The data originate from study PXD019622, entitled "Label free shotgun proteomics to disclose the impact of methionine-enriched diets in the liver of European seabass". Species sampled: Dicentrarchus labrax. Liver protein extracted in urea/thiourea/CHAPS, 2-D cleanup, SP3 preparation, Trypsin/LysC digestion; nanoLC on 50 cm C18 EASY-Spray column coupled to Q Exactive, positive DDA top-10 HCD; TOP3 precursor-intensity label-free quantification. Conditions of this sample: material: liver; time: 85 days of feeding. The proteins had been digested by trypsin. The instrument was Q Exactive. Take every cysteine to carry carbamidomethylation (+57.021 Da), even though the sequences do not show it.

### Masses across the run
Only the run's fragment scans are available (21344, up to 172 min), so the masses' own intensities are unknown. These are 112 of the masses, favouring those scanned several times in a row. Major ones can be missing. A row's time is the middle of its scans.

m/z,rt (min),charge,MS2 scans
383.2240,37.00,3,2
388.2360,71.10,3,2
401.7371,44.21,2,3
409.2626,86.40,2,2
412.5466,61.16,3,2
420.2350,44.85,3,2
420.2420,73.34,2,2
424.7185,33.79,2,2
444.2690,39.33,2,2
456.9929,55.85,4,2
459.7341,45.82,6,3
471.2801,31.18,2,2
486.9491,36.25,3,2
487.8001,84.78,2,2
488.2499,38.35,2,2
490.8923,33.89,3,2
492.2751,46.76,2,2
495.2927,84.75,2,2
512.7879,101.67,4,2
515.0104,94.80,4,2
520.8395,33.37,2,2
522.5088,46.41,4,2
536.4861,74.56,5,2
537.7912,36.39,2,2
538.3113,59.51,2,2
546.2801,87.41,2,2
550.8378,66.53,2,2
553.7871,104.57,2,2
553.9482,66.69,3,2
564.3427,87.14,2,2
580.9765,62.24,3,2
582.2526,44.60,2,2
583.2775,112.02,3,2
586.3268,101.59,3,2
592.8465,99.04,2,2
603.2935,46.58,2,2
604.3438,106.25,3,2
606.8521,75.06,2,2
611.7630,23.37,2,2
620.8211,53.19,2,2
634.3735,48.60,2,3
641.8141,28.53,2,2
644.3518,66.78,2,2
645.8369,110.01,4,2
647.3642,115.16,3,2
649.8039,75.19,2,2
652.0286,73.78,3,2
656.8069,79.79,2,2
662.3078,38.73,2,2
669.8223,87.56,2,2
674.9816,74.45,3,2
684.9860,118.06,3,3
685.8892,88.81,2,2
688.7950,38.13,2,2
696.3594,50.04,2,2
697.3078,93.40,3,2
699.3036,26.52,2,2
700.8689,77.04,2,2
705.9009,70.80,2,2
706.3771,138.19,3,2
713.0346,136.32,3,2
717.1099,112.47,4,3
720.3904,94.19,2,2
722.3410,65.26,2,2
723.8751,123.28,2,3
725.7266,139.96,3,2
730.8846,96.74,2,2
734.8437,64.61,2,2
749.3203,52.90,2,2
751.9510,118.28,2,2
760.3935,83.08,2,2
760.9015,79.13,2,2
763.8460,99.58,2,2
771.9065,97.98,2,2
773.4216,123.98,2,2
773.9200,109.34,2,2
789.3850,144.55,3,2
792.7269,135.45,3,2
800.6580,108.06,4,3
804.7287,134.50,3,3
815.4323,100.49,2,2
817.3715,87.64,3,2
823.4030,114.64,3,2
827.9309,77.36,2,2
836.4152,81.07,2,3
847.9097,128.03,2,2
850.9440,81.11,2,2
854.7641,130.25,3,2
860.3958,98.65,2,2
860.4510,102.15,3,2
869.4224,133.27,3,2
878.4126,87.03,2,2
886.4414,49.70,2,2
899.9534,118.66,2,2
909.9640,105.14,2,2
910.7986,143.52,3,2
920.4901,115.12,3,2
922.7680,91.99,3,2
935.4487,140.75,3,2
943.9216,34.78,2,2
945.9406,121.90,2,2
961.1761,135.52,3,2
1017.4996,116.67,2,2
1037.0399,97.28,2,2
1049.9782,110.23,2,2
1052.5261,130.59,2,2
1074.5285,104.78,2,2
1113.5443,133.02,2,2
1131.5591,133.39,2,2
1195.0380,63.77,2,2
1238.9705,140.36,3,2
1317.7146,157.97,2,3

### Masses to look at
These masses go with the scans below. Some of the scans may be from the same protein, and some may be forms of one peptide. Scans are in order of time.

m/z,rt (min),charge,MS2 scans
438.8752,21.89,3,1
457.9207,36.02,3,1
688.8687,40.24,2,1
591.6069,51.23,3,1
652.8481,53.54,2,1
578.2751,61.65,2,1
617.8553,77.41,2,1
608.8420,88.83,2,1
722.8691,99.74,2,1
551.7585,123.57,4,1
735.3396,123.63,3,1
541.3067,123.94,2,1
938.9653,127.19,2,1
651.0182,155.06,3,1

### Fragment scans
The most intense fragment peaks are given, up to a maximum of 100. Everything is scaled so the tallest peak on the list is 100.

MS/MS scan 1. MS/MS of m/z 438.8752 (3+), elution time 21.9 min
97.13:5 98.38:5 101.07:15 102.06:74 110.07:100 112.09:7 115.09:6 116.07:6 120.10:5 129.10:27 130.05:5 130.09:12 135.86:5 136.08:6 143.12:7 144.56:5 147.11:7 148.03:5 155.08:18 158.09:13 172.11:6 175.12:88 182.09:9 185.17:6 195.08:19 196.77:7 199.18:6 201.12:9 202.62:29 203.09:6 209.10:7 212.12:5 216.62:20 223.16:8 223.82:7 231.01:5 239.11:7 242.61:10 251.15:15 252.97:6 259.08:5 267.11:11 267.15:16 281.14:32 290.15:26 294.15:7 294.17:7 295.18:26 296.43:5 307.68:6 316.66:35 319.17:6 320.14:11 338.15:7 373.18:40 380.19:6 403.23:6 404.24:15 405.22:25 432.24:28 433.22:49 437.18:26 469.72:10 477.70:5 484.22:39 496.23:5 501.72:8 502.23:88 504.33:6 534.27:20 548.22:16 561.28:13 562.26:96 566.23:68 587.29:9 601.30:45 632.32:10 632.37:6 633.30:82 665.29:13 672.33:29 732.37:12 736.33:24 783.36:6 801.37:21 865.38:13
Marked peaks: 101.07 is a1+, 102.06 is Imm-E, 110.07 is Imm-H, 112.09 is Imm-R-NH3, 158.09 is y1-NH3+, 172.11 is a2+, 175.12 is y1+, 182.09 is b2-H2O+, 216.62 is b4-H2O++, 223.16 is internal LH-CO, 239.11 is internal HE-CO, 251.15 is internal LH, 267.11 is internal HE, 281.14 is b5-H2O++, 290.15 is y2+, 295.18 is b3-H2O+, 316.66 is b6-H2O++, 320.14 is internal HEA-H2O, 338.15 is internal HEA, 373.18 is y3-CH4SO+, 380.19 is internal LHE, 432.24 is b4-H2O+, 433.22 is b4-NH3+, 437.18 is y3+, 469.72 is y8-CH4SO++, 501.72 is y8++, 502.23 is y4-CH4SO+, 548.22 is y4-H2O+, 561.28 is b5-H2O+, 562.26 is b5-NH3+, 566.23 is y4+, 601.30 is y5-CH4SO+, 632.32 is b6-H2O+, 633.30 is b6-NH3+, 665.29 is y5+, 672.33 is y6-CH4SO+, 732.37 is b7-NH3+, 736.33 is y6+, 801.37 is y7-CH4SO+, 865.38 is y7+
Proposed peptide: QALHEAVEM(ox)DR [confident, 99%]

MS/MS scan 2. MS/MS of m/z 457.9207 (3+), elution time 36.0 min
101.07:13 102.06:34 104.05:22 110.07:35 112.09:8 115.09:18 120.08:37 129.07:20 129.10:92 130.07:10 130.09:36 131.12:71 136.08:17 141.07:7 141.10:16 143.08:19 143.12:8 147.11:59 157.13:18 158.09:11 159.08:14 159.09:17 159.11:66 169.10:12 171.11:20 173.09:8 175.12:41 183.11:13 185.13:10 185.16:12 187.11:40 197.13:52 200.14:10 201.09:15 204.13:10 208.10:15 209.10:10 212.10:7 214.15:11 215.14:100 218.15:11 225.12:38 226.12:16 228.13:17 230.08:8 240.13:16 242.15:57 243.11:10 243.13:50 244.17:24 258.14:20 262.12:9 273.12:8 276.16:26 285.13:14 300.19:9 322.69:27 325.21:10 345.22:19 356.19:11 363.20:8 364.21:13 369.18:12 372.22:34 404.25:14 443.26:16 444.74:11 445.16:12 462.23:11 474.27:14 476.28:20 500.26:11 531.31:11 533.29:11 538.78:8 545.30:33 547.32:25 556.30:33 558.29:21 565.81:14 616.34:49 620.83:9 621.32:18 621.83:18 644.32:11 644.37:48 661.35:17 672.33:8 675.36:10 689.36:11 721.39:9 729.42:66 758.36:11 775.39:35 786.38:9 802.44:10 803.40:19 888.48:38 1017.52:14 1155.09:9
Marked peaks: 101.07 is Imm-Q, 102.06 is Imm-E, 129.10 is y1-H2O+, 130.09 is y1-NH3+, 147.11 is y1+, 214.15 is a2+, 225.12 is b2-NH3+, 242.15 is b2+, 258.14 is y2-H2O+, 276.16 is y2+, 356.19 is internal LNQ, 404.25 is y3+, 444.74 is y7++, 500.26 is y8-H2O++, 533.29 is y4+, 565.81 is y9++, 620.83 is y10-H2O++, 621.32 is y10-NH3++, 621.83 is y10-NH3++ M+1, 644.32 is y5-NH3+, 661.35 is y5+, 758.36 is y6-NH3+, 775.39 is y6+, 888.48 is y7+, 1017.52 is y8+
Proposed peptide: LQLELNQEKEK [confident, 99%]

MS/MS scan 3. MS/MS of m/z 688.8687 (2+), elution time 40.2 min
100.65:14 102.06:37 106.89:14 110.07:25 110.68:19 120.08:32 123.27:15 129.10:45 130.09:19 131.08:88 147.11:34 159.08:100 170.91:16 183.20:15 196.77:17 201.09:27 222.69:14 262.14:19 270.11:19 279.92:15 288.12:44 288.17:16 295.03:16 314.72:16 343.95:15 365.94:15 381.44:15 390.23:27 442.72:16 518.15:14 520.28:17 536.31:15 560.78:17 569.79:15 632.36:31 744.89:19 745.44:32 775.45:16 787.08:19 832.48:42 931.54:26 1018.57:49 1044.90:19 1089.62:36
Marked peaks: 102.06 is Imm-E, 129.10 is y1-H2O+, 130.09 is y1-NH3+, 131.08 is a2+, 147.11 is y1+, 159.08 is b2+, 201.09 is internal AE, 262.14 is y2+, 270.11 is b3-H2O+, 288.12 is b3+, 390.23 is y3+, 536.31 is y10-H2O++, 632.36 is y5+, 745.44 is y6+, 832.48 is y7+, 931.54 is y8+, 1018.57 is y9+, 1089.62 is y10+
Proposed peptide: SAEASVSLLEKDK [confident, 99%]

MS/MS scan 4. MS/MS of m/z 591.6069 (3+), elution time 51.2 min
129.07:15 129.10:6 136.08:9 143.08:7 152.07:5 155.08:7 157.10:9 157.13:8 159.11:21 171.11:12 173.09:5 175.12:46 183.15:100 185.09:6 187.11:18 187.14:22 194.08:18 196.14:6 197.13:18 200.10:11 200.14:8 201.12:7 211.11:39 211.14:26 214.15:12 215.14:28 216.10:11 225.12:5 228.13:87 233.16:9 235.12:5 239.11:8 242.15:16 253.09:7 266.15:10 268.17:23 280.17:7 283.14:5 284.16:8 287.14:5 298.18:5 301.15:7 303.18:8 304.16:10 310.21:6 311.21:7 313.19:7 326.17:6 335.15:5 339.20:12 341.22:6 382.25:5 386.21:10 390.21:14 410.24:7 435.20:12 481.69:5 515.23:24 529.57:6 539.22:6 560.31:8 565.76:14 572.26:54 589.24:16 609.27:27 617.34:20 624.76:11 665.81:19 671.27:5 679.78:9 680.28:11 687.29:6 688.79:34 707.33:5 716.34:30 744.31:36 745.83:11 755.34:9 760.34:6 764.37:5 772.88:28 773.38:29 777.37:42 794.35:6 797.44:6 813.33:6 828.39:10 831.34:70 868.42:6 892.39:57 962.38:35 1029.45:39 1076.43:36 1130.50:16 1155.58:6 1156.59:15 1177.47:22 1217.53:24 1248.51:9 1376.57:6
Marked peaks: 159.11 is a2+, 175.12 is y1+, 187.11 is b2+, 200.10 is internal GAA, 242.15 is internal LGA, 266.15 is b3-H2O+, 268.17 is internal PLG, 280.17 is internal SPL-H2O, 284.16 is b3+, 287.14 is y2-NH3+, 298.18 is internal SPL, 301.15 is internal GAAT, 304.16 is y2+, 313.19 is internal LGAA, 335.15 is y5-H2O++, 339.20 is internal PLGA, 410.24 is internal PLGAA, 435.20 is y3+, 481.69 is y8++, 529.57 is y15+++, 572.26 is y4+, 589.24 is y10++, 624.76 is y11++, 679.78 is y13-H2O++, 680.28 is y13-NH3++, 687.29 is y5+, 688.79 is y13++, 744.31 is y6+, 813.33 is y7-H2O+, 831.34 is y7+, 962.38 is y8+, 1076.43 is y9+, 1177.47 is y10+, 1248.51 is y11+, 1376.57 is y13+
Proposed peptide: VSPLGAATNMSGDHMER [confident, 99%]
Looks chimeric with: VQITLSTHDCGGLSQR (3+), giving 228.13 is b2+, 303.18 is y2+, 341.22 is b3+, 390.21 is y3+, 560.31 is y5+, 617.34 is y6+, 777.37 is y7+, 892.39 is y8+, 1029.45 is y9+, 1130.50 is y10+, 1217.53 is y11+

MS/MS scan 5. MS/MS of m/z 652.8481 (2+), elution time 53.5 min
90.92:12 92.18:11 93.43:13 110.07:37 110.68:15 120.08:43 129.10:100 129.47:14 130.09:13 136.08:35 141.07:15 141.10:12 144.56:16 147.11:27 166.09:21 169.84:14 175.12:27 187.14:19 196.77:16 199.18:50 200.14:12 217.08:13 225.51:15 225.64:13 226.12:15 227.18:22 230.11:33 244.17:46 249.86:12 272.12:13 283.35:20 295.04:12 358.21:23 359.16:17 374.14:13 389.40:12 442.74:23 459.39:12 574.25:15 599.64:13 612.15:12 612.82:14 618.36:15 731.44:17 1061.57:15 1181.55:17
Marked peaks: 120.08 is Imm-F, 129.10 is y1-H2O+, 130.09 is y1-NH3+, 147.11 is y1+, 226.12 is b2-H2O+, 244.17 is y2+, 358.21 is y3+, 359.16 is b3+, 574.25 is b5+, 618.36 is y5+, 731.44 is y6+, 1061.57 is y9+
Proposed peptide: DKDTNLFLNPK [confident, 99%]

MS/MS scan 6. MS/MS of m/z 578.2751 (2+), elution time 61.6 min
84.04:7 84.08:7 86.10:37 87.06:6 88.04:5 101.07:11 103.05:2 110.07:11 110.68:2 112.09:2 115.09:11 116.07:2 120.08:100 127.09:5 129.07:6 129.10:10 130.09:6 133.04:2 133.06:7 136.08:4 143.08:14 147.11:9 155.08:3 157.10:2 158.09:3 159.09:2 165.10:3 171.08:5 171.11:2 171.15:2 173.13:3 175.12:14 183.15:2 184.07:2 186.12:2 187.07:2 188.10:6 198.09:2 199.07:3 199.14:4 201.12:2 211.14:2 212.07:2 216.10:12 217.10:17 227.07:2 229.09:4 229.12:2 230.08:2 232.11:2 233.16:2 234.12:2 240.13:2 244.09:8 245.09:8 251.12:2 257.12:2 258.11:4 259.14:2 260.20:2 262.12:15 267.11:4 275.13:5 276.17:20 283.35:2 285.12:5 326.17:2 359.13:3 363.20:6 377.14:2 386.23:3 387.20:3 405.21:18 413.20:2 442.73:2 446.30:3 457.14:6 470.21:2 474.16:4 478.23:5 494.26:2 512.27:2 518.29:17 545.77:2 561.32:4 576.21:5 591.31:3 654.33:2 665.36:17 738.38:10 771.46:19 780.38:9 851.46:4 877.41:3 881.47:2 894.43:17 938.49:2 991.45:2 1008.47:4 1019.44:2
Marked peaks: 84.04 is Imm-E-H2O, 86.10 is Imm-L/I, 87.06 is Imm-N, 88.04 is Imm-D, 112.09 is Imm-R-NH3, 120.08 is Imm-F, 158.09 is y1-NH3+, 175.12 is y1+, 229.09 is internal NN, 230.08 is internal ND, 234.12 is a2+, 245.09 is b2-NH3+, 259.14 is y2-NH3+, 262.12 is b2+, 276.17 is y2+, 359.13 is b3-NH3+, 377.14 is internal NDF, 387.20 is y3-H2O+, 405.21 is y3+, 474.16 is b4-NH3+, 518.29 is y4+, 665.36 is y5+, 780.38 is y6+, 877.41 is y7-NH3+, 894.43 is y7+, 991.45 is y8-NH3+, 1008.47 is y8+
Proposed peptide: FNNDFIETR [confident, 99%]

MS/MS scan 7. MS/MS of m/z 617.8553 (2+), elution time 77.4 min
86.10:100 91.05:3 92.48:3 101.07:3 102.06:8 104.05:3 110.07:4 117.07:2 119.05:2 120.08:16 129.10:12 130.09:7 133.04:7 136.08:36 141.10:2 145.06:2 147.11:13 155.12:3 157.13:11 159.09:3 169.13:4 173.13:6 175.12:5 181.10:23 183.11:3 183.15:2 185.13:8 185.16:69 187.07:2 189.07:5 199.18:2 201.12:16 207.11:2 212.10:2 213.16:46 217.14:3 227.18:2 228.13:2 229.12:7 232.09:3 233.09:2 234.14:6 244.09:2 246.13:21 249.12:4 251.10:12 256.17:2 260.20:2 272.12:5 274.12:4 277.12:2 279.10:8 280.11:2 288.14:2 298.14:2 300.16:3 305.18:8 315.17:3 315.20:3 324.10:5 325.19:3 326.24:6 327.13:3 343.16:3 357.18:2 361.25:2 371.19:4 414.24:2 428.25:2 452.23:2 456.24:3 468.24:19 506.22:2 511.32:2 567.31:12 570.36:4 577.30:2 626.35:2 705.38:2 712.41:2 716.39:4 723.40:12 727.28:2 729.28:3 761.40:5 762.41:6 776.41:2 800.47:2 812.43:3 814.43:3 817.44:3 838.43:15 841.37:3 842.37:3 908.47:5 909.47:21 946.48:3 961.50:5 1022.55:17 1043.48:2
Marked peaks: 86.10 is Imm-L/I, 129.10 is y1-H2O+, 130.09 is y1-NH3+, 136.08 is Imm-Y, 147.11 is y1+, 157.13 is internal LA-CO, 185.13 is internal LA, 185.16 is a2+, 187.07 is internal AD, 213.16 is b2+, 234.14 is y2+, 244.09 is internal ADG, 256.17 is internal GVV, 272.12 is internal DGV, 300.16 is internal LAD, 305.18 is y3+, 326.24 is b3+, 343.16 is internal ADGV, 357.18 is internal LADG, 371.19 is internal DGVV, 468.24 is y4+, 567.31 is y5+, 723.40 is y7+, 838.43 is y8+, 909.47 is y9+, 1022.55 is y10+
Proposed peptide: LVLADGVVYASK [confident, 99%]

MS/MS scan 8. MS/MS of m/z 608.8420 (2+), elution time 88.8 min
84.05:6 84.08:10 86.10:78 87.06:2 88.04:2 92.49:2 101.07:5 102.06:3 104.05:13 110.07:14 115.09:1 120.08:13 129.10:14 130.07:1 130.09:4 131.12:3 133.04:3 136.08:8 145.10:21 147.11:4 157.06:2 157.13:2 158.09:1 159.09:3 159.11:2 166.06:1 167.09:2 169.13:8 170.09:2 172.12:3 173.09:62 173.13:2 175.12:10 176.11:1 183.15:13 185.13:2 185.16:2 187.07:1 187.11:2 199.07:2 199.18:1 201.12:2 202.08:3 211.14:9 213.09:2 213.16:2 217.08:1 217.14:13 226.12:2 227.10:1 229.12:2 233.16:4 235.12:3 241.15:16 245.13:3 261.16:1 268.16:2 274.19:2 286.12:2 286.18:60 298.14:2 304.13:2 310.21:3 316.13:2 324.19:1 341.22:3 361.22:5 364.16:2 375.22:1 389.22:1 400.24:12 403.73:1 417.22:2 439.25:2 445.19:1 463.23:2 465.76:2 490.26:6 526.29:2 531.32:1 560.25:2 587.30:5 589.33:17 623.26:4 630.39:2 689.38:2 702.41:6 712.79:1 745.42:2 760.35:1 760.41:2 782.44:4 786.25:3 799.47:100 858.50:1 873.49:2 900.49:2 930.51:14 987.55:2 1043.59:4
Marked peaks: none made
Proposed peptide: unidentified

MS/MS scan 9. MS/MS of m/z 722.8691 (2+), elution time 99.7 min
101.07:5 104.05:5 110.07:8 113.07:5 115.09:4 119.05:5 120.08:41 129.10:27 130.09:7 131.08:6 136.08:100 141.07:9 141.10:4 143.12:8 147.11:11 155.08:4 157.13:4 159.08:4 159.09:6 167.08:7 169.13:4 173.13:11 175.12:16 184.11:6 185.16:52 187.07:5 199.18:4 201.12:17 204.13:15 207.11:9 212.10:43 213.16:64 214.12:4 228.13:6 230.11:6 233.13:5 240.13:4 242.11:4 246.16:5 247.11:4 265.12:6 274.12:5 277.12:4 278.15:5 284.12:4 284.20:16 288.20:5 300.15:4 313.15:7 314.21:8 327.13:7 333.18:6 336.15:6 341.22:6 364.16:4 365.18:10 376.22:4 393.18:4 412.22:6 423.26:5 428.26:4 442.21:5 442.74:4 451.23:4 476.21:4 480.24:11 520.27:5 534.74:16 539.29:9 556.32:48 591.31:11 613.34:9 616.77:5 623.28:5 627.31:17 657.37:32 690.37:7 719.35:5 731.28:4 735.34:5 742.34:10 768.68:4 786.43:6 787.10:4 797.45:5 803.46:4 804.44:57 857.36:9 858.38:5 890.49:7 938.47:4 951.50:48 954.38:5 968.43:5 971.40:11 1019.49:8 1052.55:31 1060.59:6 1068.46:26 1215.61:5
Marked peaks: 120.08 is Imm-F, 131.08 is a2+, 136.08 is Imm-Y, 141.07 is b2-H2O+, 155.08 is internal PG, 159.08 is b2+, 175.12 is y1+, 212.10 is b3-H2O+, 228.13 is internal NL, 230.11 is b3+, 247.11 is internal YT-H2O, 265.12 is internal YT, 288.20 is y2+, 336.15 is internal TAY, 365.18 is a4+, 393.18 is b4+, 476.21 is b5-H2O+, 539.29 is y5-NH3+, 556.32 is y5+, 623.28 is b6-H2O+, 657.37 is y6+, 786.43 is y7-H2O+, 804.44 is y7+, 951.50 is y8+, 1052.55 is y9+, 1215.61 is y10+
Proposed peptide: GTAYTFFTPGNLR [tentative, 45%]; GTAYTFFTPGNIR [tentative, 45%]

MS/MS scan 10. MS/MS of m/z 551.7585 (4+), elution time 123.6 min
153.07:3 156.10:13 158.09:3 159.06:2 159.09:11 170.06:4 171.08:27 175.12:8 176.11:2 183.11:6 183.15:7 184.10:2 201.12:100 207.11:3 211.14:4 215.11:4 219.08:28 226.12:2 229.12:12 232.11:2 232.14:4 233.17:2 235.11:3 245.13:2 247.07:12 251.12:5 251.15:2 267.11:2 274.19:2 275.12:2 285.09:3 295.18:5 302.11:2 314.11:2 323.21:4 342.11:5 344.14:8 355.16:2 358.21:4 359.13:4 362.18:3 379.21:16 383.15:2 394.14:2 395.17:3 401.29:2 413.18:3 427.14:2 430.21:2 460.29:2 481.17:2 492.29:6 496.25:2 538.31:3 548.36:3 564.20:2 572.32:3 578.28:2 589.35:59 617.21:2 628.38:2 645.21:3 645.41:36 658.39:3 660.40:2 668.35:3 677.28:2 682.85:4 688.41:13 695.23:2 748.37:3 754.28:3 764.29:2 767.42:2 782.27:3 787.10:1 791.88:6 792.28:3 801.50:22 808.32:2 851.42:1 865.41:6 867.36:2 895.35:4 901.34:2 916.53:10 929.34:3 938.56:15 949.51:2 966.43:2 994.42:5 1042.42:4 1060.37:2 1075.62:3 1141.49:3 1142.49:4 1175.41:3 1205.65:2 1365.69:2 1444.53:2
Marked peaks: 158.09 is y1-NH3+, 175.12 is y1+, 183.15 is internal PI-CO, 201.12 is a2+, 207.11 is internal FS-CO, 211.14 is internal PI, 215.11 is y2-NH3+, 219.08 is internal SM, 229.12 is b2+, 232.14 is y2+, 235.11 is internal FS, 247.07 is internal DM, 251.15 is internal HL, 267.11 is internal EH, 275.12 is internal HH, 295.18 is y5++, 344.14 is b3+, 358.21 is internal PIF, 362.18 is y3-NH3+, 379.21 is y3+, 394.14 is internal DMF, 427.14 is internal CEH, 481.17 is internal DMFS, 492.29 is y4+, 538.31 is y9++, 564.20 is internal CEHH, 572.32 is y5-NH3+, 589.35 is y5+, 682.85 is y11++, 688.41 is y6+, 748.37 is y12++, 791.88 is y13++, 801.50 is y7+, 865.41 is y14++, 938.56 is y8+, 1075.62 is y9+
Proposed peptide: DIDMFSMCEHHLVPIFGR [confident, 99%]
Looks chimeric with: WDGVPFILR (2+), giving 302.11 is b2+, 359.13 is b3+, 401.29 is y3+, 548.36 is y4+, 645.41 is y5+, 916.53 is y8+

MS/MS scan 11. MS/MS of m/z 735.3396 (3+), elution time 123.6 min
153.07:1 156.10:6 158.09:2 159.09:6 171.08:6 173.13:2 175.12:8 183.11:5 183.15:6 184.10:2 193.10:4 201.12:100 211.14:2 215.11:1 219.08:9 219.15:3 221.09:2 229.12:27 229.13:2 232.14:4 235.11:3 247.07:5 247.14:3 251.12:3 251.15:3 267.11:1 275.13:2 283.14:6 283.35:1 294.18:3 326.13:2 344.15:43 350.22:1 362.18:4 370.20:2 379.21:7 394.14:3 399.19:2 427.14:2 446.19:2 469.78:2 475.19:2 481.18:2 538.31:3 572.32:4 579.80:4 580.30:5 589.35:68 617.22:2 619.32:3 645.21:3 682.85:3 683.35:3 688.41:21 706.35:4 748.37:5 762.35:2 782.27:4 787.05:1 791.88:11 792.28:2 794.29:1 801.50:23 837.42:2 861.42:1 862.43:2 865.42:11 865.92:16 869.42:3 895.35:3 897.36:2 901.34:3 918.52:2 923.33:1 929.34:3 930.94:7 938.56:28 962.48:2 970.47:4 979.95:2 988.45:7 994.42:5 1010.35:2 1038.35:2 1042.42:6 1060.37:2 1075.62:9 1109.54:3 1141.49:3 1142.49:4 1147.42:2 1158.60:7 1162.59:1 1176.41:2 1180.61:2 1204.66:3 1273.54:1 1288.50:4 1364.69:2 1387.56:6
The same neutral mass as scan 10, at another charge and at about the same time. Shared peaks include scan 10's y7+, y8+, y9+, y9++, y11++, y12++, y13++ and y14++.
Marked peaks: 158.09 is y1-NH3+, 175.12 is y1+, 183.15 is internal PI-CO, 201.12 is a2+, 211.14 is internal PI, 215.11 is y2-NH3+, 219.08 is internal SM, 229.12 is b2+, 232.14 is y2+, 235.11 is internal FS, 247.07 is internal DM, 251.15 is internal HL, 267.11 is internal EH, 275.13 is internal HH, 326.13 is b3-H2O+, 344.15 is b3+, 350.22 is internal HLV, 362.18 is y3-NH3+, 379.21 is y3+, 394.14 is internal DMF, 427.14 is internal CEH, 469.78 is y8++, 475.19 is b4+, 481.18 is internal DMFS, 538.31 is y9++, 572.32 is y5-NH3+, 589.35 is y5+, 682.85 is y11++, 683.35 is y11++ M+1, 688.41 is y6+, 748.37 is y12++, 791.88 is y13++, 801.50 is y7+, 865.42 is y14++, 865.92 is y14++ M+1, 930.94 is y15++, 938.56 is y8+, 979.95 is y16-NH3++, 988.45 is y16++, 1075.62 is y9+, 1204.66 is y10+, 1364.69 is y11+
Proposed peptide: DIDMFSMCEHHLVPIFGR [confident, 99%]

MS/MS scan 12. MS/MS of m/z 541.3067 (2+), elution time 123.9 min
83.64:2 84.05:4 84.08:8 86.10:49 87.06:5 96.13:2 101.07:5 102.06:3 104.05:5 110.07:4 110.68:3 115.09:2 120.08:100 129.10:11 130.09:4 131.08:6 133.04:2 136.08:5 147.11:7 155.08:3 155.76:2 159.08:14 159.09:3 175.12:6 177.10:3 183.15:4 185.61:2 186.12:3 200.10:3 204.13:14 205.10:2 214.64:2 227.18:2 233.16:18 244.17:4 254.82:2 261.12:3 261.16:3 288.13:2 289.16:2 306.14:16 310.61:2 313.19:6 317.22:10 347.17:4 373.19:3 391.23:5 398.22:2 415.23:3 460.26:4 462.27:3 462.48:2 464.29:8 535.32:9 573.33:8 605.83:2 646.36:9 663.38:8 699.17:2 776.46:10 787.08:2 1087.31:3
Marked peaks: 84.05 is Imm-Q-NH3, 84.08 is Imm-K-NH3, 86.10 is Imm-L/I, 101.07 is Imm-Q, 120.08 is Imm-F, 129.10 is y1-H2O+, 130.09 is y1-NH3+, 131.08 is a2+, 147.11 is y1+, 159.08 is b2+, 177.10 is internal GF-CO, 186.12 is y2-H2O+, 200.10 is internal QA, 204.13 is y2+, 205.10 is internal GF, 233.16 is internal FL-CO, 261.16 is internal FL, 288.13 is b3-H2O+, 306.14 is b3+, 313.19 is internal LQA, 317.22 is y3+, 347.17 is internal QAF, 460.26 is internal FLQA, 462.27 is y8++, 464.29 is y4+, 535.32 is y5+, 646.36 is y6-NH3+, 663.38 is y6+, 776.46 is y7+
Proposed peptide: TGFLQAFLGK [confident, 99%]

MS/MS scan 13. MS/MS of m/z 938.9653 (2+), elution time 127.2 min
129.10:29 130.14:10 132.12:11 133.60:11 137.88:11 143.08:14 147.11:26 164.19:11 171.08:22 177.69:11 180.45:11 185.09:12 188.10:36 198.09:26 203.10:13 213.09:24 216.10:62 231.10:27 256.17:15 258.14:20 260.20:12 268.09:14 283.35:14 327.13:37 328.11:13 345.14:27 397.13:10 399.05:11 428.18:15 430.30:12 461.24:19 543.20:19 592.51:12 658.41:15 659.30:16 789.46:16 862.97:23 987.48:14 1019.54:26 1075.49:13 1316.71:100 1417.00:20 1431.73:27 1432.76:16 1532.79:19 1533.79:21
Marked peaks: 129.10 is y1-H2O+, 147.11 is y1+, 185.09 is internal PS, 188.10 is a2+, 198.09 is b2-H2O+, 203.10 is internal TE-CO, 213.09 is internal DP, 216.10 is b2+, 231.10 is internal TE, 260.20 is y2+, 327.13 is b3-H2O+, 328.11 is b3-NH3+, 345.14 is b3+, 428.18 is b4-H2O+, 430.30 is y4+, 543.20 is b5-H2O+, 658.41 is y6+, 659.30 is internal PSLTEM, 789.46 is y7+, 1019.54 is y9+, 1316.71 is y12+, 1431.73 is y13+, 1532.79 is y14+, 1533.79 is y14+ M+1
Proposed peptide: NTETDPSLTEMVEVAIK [confident, 99%]

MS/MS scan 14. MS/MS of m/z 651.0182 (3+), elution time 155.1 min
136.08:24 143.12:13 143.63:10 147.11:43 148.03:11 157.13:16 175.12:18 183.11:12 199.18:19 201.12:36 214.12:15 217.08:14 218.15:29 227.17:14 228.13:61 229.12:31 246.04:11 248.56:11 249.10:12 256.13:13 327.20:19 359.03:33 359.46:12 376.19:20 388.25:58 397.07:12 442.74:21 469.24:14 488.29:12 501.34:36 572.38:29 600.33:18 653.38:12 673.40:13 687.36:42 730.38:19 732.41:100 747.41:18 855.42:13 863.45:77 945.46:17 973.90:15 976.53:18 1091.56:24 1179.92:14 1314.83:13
Marked peaks: 147.11 is y1+, 201.12 is y2-NH3+, 214.12 is internal NV, 218.15 is y2+, 228.13 is b2+, 229.12 is internal ID, 327.20 is b3+, 376.19 is internal FID, 388.25 is y4+, 501.34 is y5+, 572.38 is y6+, 600.33 is b6+, 730.38 is b7-NH3+, 732.41 is y7+, 747.41 is b7+, 863.45 is y8+, 976.53 is y9+, 1091.56 is y10+
Proposed peptide: LNVTTAFIDLMCALGLAK [confident, 99%]

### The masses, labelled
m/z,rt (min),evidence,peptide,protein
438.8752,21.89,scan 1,QALHEAVEM(ox)DR,alpl
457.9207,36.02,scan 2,LQLELNQEKEK,rock1
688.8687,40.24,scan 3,SAEASVSLLEKDK,rock1
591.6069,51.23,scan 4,VSPLGAATNMSGDHMER,Aminopeptidase like 1 (A0A8P4G9P6)
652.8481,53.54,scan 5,DKDTNLFLNPK,mogs
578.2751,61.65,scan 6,FNNDFIETR,snx7
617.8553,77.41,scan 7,LVLADGVVYASK,Aminopeptidase like 1 (A0A8P4G9P6)
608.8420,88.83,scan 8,unknown,-
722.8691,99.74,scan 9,GTAYTFFTPGNLR (I or L uncertain),RNA helicase (A0A8C4HBW8)
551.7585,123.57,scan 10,DIDMFSMCEHHLVPIFGR,gch1
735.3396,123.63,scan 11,DIDMFSMCEHHLVPIFGR,gch1
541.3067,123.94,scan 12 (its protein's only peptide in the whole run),TGFLQAFLGK,rhot1a (rests on one peptide)
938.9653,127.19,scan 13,NTETDPSLTEMVEVAIK,alpl
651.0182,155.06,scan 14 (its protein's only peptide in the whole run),LNVTTAFIDLMCALGLAK,scd (rests on one peptide)

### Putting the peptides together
- Scans 1 and 13: 2 peptides of Alkaline phosphatase (alpl, A0A8C4HVE8). These scans cover residues 372-388 and 417-427 of its 600 residues.
- Scans 2 and 3: 2 peptides of Rho-associated protein kinase (rock1, A0A8C4ERE8). These scans cover residues 481-493 and 1046-1056 of its 1381 residues.
- Scans 4 and 7: 2 peptides of Aminopeptidase like 1 (A0A8P4G9P6). These scans cover residues 350-361 and 502-518 of its 526 residues.